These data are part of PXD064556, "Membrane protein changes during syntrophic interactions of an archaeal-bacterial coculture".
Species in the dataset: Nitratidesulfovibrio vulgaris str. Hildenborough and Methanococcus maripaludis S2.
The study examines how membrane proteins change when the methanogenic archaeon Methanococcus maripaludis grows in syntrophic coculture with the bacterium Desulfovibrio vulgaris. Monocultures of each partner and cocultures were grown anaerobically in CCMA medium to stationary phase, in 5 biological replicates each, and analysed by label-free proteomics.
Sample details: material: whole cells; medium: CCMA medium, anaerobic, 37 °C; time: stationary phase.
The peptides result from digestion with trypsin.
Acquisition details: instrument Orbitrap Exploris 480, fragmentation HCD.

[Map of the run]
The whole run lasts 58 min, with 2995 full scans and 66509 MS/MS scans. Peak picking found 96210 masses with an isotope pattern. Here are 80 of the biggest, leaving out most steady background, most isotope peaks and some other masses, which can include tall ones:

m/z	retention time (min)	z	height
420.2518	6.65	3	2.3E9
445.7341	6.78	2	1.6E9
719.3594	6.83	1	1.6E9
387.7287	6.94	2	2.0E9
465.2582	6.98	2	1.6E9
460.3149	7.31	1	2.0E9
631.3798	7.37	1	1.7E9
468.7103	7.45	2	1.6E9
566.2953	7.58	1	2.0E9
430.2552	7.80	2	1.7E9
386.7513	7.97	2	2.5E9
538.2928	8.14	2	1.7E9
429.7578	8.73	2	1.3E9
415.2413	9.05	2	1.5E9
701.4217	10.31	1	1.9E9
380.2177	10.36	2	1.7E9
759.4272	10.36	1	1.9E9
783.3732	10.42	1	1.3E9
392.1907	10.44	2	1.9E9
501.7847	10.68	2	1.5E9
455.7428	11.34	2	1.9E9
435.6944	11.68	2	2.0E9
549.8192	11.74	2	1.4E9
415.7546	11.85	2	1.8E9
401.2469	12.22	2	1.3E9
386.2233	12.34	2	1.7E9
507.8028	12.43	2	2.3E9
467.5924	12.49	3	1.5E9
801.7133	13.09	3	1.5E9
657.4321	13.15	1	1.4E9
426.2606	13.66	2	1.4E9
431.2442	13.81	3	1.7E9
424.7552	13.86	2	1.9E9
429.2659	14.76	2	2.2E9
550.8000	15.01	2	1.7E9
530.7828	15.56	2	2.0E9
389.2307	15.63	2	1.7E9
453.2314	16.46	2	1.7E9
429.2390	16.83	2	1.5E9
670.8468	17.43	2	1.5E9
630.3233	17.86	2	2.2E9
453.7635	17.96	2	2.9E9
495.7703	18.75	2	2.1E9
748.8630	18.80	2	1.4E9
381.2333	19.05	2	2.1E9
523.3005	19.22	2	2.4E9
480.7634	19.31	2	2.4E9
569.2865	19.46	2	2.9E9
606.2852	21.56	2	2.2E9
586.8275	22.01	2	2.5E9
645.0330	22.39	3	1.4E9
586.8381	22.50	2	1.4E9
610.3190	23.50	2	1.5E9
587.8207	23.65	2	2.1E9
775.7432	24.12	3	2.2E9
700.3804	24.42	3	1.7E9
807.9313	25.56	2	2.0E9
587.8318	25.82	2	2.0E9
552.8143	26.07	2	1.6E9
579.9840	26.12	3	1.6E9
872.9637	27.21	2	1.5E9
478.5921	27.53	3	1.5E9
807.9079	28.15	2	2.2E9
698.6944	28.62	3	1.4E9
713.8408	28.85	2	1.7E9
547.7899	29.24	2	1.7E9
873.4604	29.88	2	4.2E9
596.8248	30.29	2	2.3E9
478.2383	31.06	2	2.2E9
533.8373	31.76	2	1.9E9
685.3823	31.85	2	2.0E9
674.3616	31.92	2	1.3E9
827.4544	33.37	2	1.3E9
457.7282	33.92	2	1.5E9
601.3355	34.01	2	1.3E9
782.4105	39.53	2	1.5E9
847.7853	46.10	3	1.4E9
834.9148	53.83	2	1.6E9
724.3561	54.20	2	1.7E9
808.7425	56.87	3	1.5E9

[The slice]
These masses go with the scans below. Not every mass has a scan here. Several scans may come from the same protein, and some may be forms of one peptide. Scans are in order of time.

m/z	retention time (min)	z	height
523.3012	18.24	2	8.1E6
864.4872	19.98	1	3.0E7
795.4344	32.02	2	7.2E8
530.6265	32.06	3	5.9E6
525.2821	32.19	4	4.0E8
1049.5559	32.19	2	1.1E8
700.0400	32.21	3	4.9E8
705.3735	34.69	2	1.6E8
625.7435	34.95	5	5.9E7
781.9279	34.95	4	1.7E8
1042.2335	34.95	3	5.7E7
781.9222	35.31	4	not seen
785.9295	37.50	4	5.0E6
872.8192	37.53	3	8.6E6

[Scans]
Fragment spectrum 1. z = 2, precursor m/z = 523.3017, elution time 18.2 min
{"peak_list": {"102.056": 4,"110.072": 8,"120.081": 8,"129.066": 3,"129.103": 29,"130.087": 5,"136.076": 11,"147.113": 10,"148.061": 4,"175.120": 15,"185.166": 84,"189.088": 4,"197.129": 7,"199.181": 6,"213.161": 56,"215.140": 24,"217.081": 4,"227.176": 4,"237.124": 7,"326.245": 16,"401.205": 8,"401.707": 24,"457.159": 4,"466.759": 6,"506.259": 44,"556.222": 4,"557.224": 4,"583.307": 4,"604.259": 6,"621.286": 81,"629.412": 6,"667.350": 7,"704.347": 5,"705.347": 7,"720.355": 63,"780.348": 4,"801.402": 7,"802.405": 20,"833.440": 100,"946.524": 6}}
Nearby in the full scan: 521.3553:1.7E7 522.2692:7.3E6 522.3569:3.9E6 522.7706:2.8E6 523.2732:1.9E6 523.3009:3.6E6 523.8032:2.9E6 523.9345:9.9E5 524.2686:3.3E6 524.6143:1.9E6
Explained peaks:
833.440,y7
185.166,a2
621.286,y5
720.355,y6
213.161,b2
506.259,y4
326.245,b3
175.120,y1
199.181,IL-CO internal
946.524,y8
604.259,y5-NH3
189.088,DT-CO internal
227.176,IL internal
217.081,DT internal
102.056,imm. E
Ranked matches:
- VILVDTTER (very strong, 99%)

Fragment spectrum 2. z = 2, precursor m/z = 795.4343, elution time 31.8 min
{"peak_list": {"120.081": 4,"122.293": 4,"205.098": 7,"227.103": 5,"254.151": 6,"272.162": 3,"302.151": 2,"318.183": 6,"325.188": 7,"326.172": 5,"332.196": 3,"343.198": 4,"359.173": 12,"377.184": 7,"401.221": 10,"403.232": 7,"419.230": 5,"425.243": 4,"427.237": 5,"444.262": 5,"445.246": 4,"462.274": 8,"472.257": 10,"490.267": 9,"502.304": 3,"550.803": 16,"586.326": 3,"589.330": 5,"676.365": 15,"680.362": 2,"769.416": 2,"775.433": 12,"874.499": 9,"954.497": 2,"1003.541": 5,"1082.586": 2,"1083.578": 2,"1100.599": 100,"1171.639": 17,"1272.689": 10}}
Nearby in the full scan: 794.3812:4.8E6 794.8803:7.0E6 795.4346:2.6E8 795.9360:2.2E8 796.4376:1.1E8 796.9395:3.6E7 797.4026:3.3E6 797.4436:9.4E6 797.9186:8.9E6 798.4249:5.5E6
Explained peaks:
1100.599,y11
1171.639,y12
550.803,y11^2+
676.365,y7
775.433,y8
1272.689,y13
472.257,b5-H2O
401.221,b4-H2O
874.499,y9
490.267,b5
462.274,a5
403.232,y4
205.098,b2
254.151,GLT-H2O internal
318.183,b3
419.230,b4
326.172,PEV internal
1003.541,y10
589.330,y6
227.103,PE internal
120.081,imm. F
343.198,GLTA internal
425.243,PEVV internal
272.162,GLT internal
502.304,y5
332.196,y3
586.326,y12^2+
1083.578,y11-NH3
1082.586,y11-H2O
Ranked matches:
- FGLTAPEVVSSVAGQK (very strong, 99%)

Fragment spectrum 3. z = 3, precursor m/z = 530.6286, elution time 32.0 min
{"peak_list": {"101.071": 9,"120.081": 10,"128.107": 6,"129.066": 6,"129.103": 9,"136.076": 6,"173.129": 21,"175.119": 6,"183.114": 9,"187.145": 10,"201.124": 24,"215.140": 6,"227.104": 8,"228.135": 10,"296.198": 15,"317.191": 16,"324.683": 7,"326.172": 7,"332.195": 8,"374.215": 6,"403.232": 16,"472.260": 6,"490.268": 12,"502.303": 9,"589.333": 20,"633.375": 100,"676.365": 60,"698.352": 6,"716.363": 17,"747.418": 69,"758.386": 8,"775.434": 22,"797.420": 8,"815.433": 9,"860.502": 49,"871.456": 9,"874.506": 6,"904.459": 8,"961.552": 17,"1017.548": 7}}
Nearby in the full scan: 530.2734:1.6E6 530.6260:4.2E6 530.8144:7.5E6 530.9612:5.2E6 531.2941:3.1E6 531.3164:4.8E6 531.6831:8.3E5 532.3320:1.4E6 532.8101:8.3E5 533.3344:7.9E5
Same neutral mass as scan 2, in a different charge state and at about the same time. Shared peaks include that scan's b5, y3, y4, y5, y6, y7, y8 and y9.
Explained peaks:
676.365,y7
775.434,y8
589.333,y6
716.363,b7
403.232,y4
490.268,b5
120.081,imm. F
228.135,VAG internal
815.433,b8
129.103,y1-H2O
101.071,imm. Q
502.303,y5
797.420,b8-H2O
332.195,y3
326.172,PEV internal
472.260,b5-H2O
698.352,b7-H2O
874.506,y9
Ranked matches:
- FGLTAPEVVSSVAGQK (very strong, 99%)
Probably mixed in: VTINPFTLR (2+, m/z 530.81): y1 175.119, b2 201.124, y5 633.375, y6 747.418, y7 860.502, y8 961.552

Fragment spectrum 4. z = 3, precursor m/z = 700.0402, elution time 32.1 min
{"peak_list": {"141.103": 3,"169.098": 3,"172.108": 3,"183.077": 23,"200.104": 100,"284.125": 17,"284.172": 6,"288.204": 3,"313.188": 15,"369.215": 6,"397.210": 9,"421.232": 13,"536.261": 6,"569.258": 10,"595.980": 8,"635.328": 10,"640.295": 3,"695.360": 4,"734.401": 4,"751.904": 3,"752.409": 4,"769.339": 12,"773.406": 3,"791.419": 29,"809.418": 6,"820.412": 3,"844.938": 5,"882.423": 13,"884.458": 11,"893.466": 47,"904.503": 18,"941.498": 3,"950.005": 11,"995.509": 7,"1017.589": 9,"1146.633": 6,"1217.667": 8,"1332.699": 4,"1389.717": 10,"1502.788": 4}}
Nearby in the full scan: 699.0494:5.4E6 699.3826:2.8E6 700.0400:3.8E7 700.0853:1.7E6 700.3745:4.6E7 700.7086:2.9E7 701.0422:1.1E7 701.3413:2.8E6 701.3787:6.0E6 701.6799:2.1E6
Explained peaks:
200.104,b2
893.466,y17^2+
791.419,y7
183.077,b2-NH3
904.503,y8
284.125,PAD internal
313.188,b3
421.232,y3
884.458,y17-H2O^2+
950.005,y18^2+
635.328,y5
569.258,PADLGD internal
1389.717,y13
1017.589,y9
397.210,LPAD internal
595.980,y17^3+
1217.667,y11
536.261,y4
284.172,y2
1146.633,y10
809.418,y15^2+
844.938,y16^2+
734.401,y6
695.360,y13^2+
752.409,y14^2+ iso1
1332.699,y12
1502.788,y14
773.406,y7-H2O
169.098,PA internal
172.108,a2
751.904,y14^2+
141.103,PA-CO internal
941.498,y18-NH3^2+
Ranked matches:
- AQLPADLGDAEILGVVDHHK (very strong, 99%)

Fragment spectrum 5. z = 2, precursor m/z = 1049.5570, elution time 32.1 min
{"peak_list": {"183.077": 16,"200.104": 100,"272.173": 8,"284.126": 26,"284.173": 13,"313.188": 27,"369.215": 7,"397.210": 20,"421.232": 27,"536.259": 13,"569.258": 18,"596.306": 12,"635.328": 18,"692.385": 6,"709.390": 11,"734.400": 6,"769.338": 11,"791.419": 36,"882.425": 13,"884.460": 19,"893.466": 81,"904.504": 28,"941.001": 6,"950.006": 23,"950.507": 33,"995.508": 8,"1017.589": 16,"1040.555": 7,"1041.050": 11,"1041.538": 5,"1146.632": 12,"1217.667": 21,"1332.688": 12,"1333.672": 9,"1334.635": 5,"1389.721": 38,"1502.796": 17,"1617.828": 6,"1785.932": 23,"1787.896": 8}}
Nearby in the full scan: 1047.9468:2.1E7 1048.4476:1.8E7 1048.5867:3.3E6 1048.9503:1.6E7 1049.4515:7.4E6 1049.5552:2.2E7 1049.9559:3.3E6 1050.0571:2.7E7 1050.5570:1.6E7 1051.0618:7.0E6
The same neutral mass as scan 4, in a different charge state and at about the same time. The peaks in common include scan 4's y9, y10, y11, y12, y13, y14, y17^2+ and y18^2+.
Explained peaks:
200.104,b2
893.466,y17^2+
1389.721,y13
791.419,y7
950.507,y18^2+ iso1
904.504,y8
313.188,b3
421.232,y3
284.126,PAD internal
950.006,y18^2+
1785.932,y17
1217.667,y11
397.210,LPAD internal
884.460,y17-H2O^2+
569.258,PADLGD internal
635.328,y5
1502.796,y14
1017.589,y9
183.077,b2-NH3
536.259,y4
284.173,y2
1332.688,y12
596.306,b6
1146.632,y10
1041.050,precursor-NH3^2+
709.390,b7
1040.555,precursor-H2O^2+
734.400,y6
941.001,y18-H2O^2+
1617.828,y15
Ranked matches:
- AQLPADLGDAEILGVVDHHK (very strong, 99%)

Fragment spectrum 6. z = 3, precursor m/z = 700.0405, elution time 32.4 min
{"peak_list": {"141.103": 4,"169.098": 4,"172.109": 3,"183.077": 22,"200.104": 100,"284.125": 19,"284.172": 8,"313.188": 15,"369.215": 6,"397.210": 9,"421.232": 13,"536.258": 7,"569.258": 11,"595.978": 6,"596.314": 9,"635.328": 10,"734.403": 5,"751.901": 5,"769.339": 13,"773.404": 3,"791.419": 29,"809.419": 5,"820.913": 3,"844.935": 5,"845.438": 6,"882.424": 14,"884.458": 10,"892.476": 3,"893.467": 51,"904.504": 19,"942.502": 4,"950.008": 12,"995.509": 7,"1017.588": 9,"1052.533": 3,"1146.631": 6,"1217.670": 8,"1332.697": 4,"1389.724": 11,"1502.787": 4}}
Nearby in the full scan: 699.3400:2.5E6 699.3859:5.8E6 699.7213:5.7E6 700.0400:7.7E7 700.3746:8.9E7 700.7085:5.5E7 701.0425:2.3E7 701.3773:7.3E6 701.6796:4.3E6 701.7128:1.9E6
The same neutral mass as scan 5, at another charge and at about the same time. The peaks in common include that scan's y8, y9, y10, y11, y12, y13, y17^2+ and y18^2+.
Explained peaks:
200.104,b2
893.467,y17^2+
791.419,y7
183.077,b2-NH3
904.504,y8
284.125,PAD internal
313.188,b3
421.232,y3
950.008,y18^2+
1389.724,y13
569.258,PADLGD internal
635.328,y5
884.458,y17-H2O^2+
397.210,LPAD internal
1017.588,y9
596.314,y17^3+ iso1
1217.670,y11
284.172,y2
536.258,y4
1146.631,y10
845.438,y16^2+ iso1
595.978,y17^3+
751.901,y14^2+
809.419,y15^2+
734.403,y6
844.935,y16^2+
1332.697,y12
169.098,PA internal
141.103,PA-CO internal
773.404,y7-H2O
172.109,a2
Ranked matches:
- AQLPADLGDAEILGVVDHHK (very strong, 99%)

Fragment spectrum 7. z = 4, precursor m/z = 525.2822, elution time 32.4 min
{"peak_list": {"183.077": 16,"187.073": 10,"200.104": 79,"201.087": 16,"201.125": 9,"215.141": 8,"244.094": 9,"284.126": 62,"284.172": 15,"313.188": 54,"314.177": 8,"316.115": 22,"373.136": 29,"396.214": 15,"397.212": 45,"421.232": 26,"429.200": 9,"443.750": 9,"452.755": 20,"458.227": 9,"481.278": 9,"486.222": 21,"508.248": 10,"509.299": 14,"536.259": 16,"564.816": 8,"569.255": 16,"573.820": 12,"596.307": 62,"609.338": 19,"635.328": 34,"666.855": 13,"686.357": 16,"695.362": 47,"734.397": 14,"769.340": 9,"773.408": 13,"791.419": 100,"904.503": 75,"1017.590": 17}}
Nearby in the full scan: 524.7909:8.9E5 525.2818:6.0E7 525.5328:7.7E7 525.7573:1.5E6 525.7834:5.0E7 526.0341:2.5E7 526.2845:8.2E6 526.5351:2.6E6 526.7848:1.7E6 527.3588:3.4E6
The same neutral mass as scan 6, in a different charge state and at about the same time. Shared peaks include that scan's y2, y3, y4, y5, y6, y7, y8 and y9.
Explained peaks:
791.419,y7
200.104,b2
904.503,y8
284.126,PAD internal
596.307,b6
313.188,b3
695.362,y13^2+
397.212,LPAD internal
635.328,y5
373.136,GDAE internal
421.232,y3
316.115,DAE internal
452.755,y8^2+
609.338,y11^2+
1017.590,y9
686.357,y13-H2O^2+
536.259,y4
183.077,b2-NH3
569.255,PADLGD internal
201.087,AE internal
396.214,y7^2+
284.172,y2
509.299,y9^2+
734.397,y6
666.855,y12^2+
773.408,y7-H2O
573.820,y10^2+
187.073,AD internal
429.200,DAEI internal
244.094,GDA internal
481.278,b5
443.750,y8-H2O^2+
564.816,y10-H2O^2+
Ranked matches:
- AQLPADLGDAEILGVVDHHK (very strong, 99%)

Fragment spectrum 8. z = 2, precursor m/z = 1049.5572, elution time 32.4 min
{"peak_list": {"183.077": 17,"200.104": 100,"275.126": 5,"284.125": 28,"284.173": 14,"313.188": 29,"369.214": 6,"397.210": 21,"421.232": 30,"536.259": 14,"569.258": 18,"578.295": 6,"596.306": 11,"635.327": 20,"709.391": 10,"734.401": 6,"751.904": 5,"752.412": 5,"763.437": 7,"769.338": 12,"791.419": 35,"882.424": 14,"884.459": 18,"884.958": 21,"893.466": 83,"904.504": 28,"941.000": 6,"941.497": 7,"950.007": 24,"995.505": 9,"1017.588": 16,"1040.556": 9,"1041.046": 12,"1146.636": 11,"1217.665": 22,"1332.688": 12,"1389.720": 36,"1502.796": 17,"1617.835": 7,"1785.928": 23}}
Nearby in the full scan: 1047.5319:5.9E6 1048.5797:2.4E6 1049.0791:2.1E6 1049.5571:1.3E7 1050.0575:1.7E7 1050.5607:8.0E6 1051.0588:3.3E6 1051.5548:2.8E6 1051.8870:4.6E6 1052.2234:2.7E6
Same neutral mass as scan 7, at another charge and at about the same time. Recurring here: scan 7's y2, y3, y4, y5, y6, y7, y8 and y9.
Explained peaks:
200.104,b2
893.466,y17^2+
1389.720,y13
791.419,y7
421.232,y3
313.188,b3
284.125,PAD internal
904.504,y8
950.007,y18^2+
1785.928,y17
1217.665,y11
884.958,y17-NH3^2+
397.210,LPAD internal
635.327,y5
569.258,PADLGD internal
884.459,y17-H2O^2+
1502.796,y14
183.077,b2-NH3
1017.588,y9
284.173,y2
536.259,y4
1332.688,y12
1041.046,precursor-NH3^2+
1146.636,y10
596.306,b6
709.391,b7
1040.556,precursor-H2O^2+
941.497,y18-NH3^2+
1617.835,y15
578.295,b6-H2O
734.401,y6
941.000,y18-H2O^2+
752.412,y14^2+ iso1
275.126,HH internal
751.904,y14^2+
Ranked matches:
- AQLPADLGDAEILGVVDHHK (very strong, 99%)

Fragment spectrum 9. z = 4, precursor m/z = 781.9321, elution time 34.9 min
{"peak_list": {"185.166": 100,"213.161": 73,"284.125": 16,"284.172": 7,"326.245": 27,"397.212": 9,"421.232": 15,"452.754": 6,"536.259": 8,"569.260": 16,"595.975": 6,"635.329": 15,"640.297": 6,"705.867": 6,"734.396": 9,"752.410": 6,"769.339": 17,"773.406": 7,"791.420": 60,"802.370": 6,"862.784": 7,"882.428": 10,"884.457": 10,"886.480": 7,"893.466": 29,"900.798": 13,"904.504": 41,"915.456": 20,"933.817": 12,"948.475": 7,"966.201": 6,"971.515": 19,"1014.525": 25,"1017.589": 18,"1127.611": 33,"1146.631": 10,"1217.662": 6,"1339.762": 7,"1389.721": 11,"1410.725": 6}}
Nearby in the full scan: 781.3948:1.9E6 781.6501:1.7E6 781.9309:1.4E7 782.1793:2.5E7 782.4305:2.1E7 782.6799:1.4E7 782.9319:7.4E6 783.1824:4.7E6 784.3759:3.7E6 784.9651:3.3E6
Against scan 8, the neutral mass is about 1026.60 Da heavier. Shared peaks include scan 8's y6, y7, y8, y9, y10, y11, y13 and y17^2+. Moved by the same mass: that scan's b3 to 1339.762 (b12 here).
Explained peaks:
185.166,a2
213.161,b2
791.420,y7
904.504,y8
1127.611,y21^2+
893.466,y17^2+
326.245,b3
971.515,y27^3+
1017.589,y9
569.260,PADLGD internal
284.125,PAD internal
635.329,y5
421.232,y3
900.798,y25^3+
933.817,y26^3+
1389.721,y13
884.457,y17-H2O^2+
1146.631,y10
734.396,y6
397.212,LPAD internal
536.259,y4
773.406,y7-H2O
284.172,y2
1339.762,b12
595.975,y17^3+
1217.662,y11
452.754,y8^2+
Ranked matches:
- VILVDTTERAQLPADLGDAEILGVVDHHK (strong, 90%)

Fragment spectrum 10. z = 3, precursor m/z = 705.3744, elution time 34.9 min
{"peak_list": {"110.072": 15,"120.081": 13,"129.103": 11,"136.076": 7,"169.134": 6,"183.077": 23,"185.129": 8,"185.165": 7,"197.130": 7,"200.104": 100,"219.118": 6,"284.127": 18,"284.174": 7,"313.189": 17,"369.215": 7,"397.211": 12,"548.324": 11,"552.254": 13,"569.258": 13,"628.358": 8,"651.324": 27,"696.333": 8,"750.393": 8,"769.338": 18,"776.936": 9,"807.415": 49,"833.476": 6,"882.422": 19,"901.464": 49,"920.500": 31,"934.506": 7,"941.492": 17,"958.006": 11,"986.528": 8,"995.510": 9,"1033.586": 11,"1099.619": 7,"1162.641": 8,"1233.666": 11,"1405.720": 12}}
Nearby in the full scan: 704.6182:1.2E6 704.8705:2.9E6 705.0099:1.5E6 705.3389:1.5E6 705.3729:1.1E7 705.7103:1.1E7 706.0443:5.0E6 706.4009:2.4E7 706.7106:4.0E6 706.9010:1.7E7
Relative to scan 8, this peptide measures about 16.00 Da heavier. Shared peaks include scan 8's b2, b3 and y2. Moved by the same mass: scan 8's y4 to 552.254, y5 to 651.324, y6 to 750.393, y7 to 807.415, y8 to 920.500.
Explained peaks:
200.104,b2
901.464,y17^2+
807.415,y7
920.500,y8
651.324,y5
183.077,b2-NH3
284.127,PAD internal
313.189,b3
110.072,imm. H
552.254,y4
569.258,PADLGD internal
397.211,LPAD internal
1405.720,y13
958.006,y18^2+
129.103,y1-H2O
1233.666,y11
1033.586,y9
750.393,y6
284.174,y2
219.118,y3^2+
Ranked matches:
- AQLPADLGDAEILGVVDH(+15.99)HK (strong, 85%)
- anything else (very weak, 15%)

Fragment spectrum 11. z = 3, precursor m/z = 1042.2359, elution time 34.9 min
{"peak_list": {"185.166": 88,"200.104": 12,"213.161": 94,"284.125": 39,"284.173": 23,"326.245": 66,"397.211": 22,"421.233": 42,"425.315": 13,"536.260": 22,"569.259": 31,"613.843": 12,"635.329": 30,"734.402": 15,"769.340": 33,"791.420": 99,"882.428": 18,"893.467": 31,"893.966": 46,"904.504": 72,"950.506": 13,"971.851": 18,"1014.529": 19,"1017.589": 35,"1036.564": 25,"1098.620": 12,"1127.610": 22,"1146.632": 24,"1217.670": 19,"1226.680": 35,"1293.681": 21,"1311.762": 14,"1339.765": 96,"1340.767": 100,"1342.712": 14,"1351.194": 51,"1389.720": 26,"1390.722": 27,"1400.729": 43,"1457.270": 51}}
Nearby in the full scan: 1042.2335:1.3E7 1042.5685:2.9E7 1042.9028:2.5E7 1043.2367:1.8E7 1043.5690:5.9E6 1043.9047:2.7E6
Same neutral mass as scan 9, at another charge and at about the same time. Recurring here: scan 9's y7, y8, y9, y10, y11, y13, y17^2+ and y21^2+.
Explained peaks:
1340.767,b12 iso1
791.420,y7
1339.765,b12
213.161,b2
185.166,a2
904.504,y8
326.245,b3
893.966,y17^2+ iso1
421.233,y3
284.125,PAD internal
1226.680,b11
1017.589,y9
893.467,y17^2+
569.259,PADLGD internal
635.329,y5
1390.722,y13 iso1
1389.720,y13
1036.564,precursor-NH3^3+
1146.632,y10
284.173,y2
536.260,y4
1127.610,y21^2+
397.211,LPAD internal
1217.670,y11
734.402,y6
1311.762,a12
425.315,b4
613.843,b11^2+
200.104,AQ internal
1098.620,b10
Ranked matches:
- VILVDTTERAQLPADLGDAEILGVVDHHK (very strong, 99%)

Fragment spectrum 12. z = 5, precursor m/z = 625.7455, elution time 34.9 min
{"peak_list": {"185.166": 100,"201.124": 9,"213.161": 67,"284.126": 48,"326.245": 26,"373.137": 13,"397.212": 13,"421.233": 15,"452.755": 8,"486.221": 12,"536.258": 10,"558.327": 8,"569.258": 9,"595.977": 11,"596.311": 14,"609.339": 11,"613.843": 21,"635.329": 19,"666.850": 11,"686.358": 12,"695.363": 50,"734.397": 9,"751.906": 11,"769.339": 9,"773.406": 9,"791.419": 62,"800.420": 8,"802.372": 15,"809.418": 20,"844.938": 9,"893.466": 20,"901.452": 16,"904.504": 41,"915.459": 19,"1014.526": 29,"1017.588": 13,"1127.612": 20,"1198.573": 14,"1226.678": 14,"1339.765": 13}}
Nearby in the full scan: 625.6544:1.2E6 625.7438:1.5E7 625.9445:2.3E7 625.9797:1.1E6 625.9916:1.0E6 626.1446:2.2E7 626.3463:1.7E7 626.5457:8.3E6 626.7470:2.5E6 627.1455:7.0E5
The same neutral mass as scan 11, at another charge and at about the same time. The peaks in common include scan 11's y4, y5, y6, y7, y8, y9, y17^2+ and y21^2+.
Explained peaks:
185.166,a2
213.161,b2
791.419,y7
695.363,y13^2+
284.126,PAD internal
904.504,y8
326.245,b3
613.843,b11^2+
893.466,y17^2+
1127.612,y21^2+
809.418,y15^2+
635.329,y5
421.233,y3
596.311,y17^3+ iso1
1226.678,b11
1017.588,y9
1339.765,b12
373.137,GDAE internal
397.212,LPAD internal
686.358,y13-H2O^2+
751.906,y14^2+
595.977,y17^3+
666.850,y12^2+
609.339,y11^2+
536.258,y4
734.397,y6
569.258,PADLGD internal
844.938,y16^2+
773.406,y7-H2O
452.755,y8^2+
800.420,y15-H2O^2+
Ranked matches:
- VILVDTTERAQLPADLGDAEILGVVDHHK (very strong, 99%)

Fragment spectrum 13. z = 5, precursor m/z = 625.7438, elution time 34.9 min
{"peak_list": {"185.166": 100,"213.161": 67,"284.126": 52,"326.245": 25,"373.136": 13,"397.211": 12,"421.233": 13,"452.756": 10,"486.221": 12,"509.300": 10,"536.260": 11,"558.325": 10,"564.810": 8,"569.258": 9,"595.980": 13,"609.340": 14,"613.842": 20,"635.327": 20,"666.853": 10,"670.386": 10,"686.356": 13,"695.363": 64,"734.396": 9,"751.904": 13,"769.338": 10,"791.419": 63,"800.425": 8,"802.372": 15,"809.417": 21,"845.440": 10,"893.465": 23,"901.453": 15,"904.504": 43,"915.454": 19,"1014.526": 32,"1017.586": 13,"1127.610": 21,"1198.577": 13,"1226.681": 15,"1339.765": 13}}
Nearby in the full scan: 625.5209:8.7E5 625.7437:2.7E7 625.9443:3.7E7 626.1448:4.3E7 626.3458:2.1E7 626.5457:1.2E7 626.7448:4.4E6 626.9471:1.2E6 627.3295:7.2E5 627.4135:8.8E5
The same neutral mass as scan 11, in a different charge state and at about the same time. Recurring here: scan 11's y4, y5, y6, y7, y8, y9, y17^2+ and y21^2+.
Explained peaks:
185.166,a2
213.161,b2
695.363,y13^2+
791.419,y7
284.126,PAD internal
904.504,y8
326.245,b3
893.465,y17^2+
809.417,y15^2+
1127.610,y21^2+
635.327,y5
613.842,b11^2+
1226.681,b11
609.340,y11^2+
595.980,y17^3+
373.136,GDAE internal
686.356,y13-H2O^2+
751.904,y14^2+
1017.586,y9
421.233,y3
1339.765,b12
397.211,LPAD internal
536.260,y4
666.853,y12^2+
509.300,y9^2+
670.386,b12^2+
452.756,y8^2+
734.396,y6
569.258,PADLGD internal
564.810,y10-H2O^2+
Ranked matches:
- VILVDTTERAQLPADLGDAEILGVVDHHK (very strong, 99%)

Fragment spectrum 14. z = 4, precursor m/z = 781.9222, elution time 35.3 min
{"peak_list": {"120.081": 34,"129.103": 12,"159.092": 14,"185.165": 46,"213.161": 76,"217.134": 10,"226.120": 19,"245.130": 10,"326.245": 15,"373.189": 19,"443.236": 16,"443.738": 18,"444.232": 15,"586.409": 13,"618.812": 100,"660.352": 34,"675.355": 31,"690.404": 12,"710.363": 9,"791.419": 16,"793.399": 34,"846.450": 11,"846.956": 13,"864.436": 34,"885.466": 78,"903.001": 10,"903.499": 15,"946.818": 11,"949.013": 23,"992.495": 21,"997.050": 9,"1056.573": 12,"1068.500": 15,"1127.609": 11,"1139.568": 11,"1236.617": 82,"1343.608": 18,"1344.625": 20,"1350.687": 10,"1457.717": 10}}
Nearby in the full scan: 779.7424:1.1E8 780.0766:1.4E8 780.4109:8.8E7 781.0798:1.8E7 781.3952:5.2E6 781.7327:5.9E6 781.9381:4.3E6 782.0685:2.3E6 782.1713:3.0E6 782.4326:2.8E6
The same neutral mass as scan 13, at another charge and at about the same time. The peaks in common include scan 13's b2, b3, y7 and y21^2+.
Explained peaks:
213.161,b2
185.165,a2
791.419,y7
326.245,b3
129.103,y1-H2O
1127.609,y21^2+
1350.687,y25^2+
Ranked matches:
- VILVDTTERAQLPADLGDAEILGVVDHHK (weak, 60%)
- anything else (weak, 40%)

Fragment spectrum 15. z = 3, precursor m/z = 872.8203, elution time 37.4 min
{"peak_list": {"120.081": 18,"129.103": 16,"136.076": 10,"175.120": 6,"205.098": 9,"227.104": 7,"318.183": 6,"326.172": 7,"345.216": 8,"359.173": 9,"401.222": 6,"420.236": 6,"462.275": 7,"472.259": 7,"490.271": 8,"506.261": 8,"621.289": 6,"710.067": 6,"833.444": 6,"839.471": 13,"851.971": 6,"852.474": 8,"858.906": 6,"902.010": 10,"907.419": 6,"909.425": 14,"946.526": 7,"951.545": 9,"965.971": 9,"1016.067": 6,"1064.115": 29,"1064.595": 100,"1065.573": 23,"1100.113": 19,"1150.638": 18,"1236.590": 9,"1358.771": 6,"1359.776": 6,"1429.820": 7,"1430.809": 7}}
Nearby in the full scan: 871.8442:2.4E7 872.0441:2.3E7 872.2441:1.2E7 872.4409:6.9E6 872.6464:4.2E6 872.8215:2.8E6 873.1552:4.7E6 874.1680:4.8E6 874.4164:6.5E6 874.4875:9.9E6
Against scan 3, the neutral mass is about 1026.58 Da heavier. Recurring here: scan 3's b5. Moved by the same mass: that scan's y3 to 1358.771 (y12 here), y4 to 1429.820 (y13 here).
Explained peaks:
120.081,imm. F
205.098,b2
852.474,y16^2+ iso1
506.261,y4
490.271,b5
326.172,PEV internal
472.259,b5-H2O
946.526,y8
1429.820,y13
462.275,a5
175.120,y1
401.222,b4-H2O
318.183,b3
833.444,y7
621.289,y5
1359.776,y12 iso1
1358.771,y12
851.971,y16^2+
Ranked matches:
- FGLTAPEVVSSVAGQKVILVDTTER (strong, 90%)

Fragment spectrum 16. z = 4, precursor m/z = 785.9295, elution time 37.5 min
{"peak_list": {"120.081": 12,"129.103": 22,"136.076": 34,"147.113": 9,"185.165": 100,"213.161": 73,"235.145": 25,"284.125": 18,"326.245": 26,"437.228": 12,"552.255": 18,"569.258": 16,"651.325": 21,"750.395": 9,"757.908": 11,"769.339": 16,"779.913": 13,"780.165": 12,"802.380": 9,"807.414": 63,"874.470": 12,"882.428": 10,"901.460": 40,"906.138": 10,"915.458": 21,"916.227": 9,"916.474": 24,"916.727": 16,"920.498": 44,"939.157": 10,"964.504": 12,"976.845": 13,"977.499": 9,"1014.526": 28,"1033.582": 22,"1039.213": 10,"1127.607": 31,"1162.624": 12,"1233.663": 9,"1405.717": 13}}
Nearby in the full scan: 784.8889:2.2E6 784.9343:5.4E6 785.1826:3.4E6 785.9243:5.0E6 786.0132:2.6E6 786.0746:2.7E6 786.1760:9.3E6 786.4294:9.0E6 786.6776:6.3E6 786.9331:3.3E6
Explained peaks:
185.165,a2
213.161,b2
807.414,y7
920.498,y8
901.460,y17^2+
326.245,b3
129.103,y1-H2O
1033.582,y9
651.325,y5
552.255,y4
284.125,PAD internal
569.258,PADLGD internal
1405.717,y13
976.845,y27^3+
437.228,y3
1162.624,y10
939.157,y26^3+
750.395,y6
147.113,y1
1233.663,y11
Ranked matches:
- VILVDTTERAQLPADLGDAEILGVVDH(+15.99)HK (very weak, 35%)
- VILVDTTERAQLPADLGDAEILGVVDHH(+15.99)K (very weak, 35%)
- anything else (very weak, 30%)
The fragments leave the site open.

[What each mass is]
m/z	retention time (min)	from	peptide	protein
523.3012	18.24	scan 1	VILVDTTER	ppaC
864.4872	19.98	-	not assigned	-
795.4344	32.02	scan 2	FGLTAPEVVSSVAGQK	ppaC
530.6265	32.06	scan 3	FGLTAPEVVSSVAGQK	ppaC
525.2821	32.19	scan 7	AQLPADLGDAEILGVVDHHK	ppaC
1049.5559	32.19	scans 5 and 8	AQLPADLGDAEILGVVDHHK	ppaC
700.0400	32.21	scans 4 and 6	AQLPADLGDAEILGVVDHHK	ppaC
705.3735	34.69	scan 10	AQLPADLGDAEILGVVDH(+15.99)HK	ppaC
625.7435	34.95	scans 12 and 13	VILVDTTERAQLPADLGDAEILGVVDHHK	ppaC
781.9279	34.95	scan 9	VILVDTTERAQLPADLGDAEILGVVDHHK	ppaC
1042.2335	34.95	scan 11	VILVDTTERAQLPADLGDAEILGVVDHHK	ppaC
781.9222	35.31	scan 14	VILVDTTERAQLPADLGDAEILGVVDHHK (uncertain)	ppaC, if the peptide is right
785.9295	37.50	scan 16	VILVDTTERAQLPADLGDAEILGVVDH(+15.99)HK (only a guess)	ppaC, if the peptide is right
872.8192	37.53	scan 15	FGLTAPEVVSSVAGQKVILVDTTER	ppaC

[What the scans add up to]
- Scans 1, 2, 3, 4, 5, 6, 7, 8, 9, 10, 11, 12, 13 and 15: 5 peptides of inorganic diphosphatase (ppaC, Q72BJ9, Nitratidesulfovibrio vulgaris). These scans cover residues 52-96 of its 306 residues. Scans 14 and 16 may belong here too.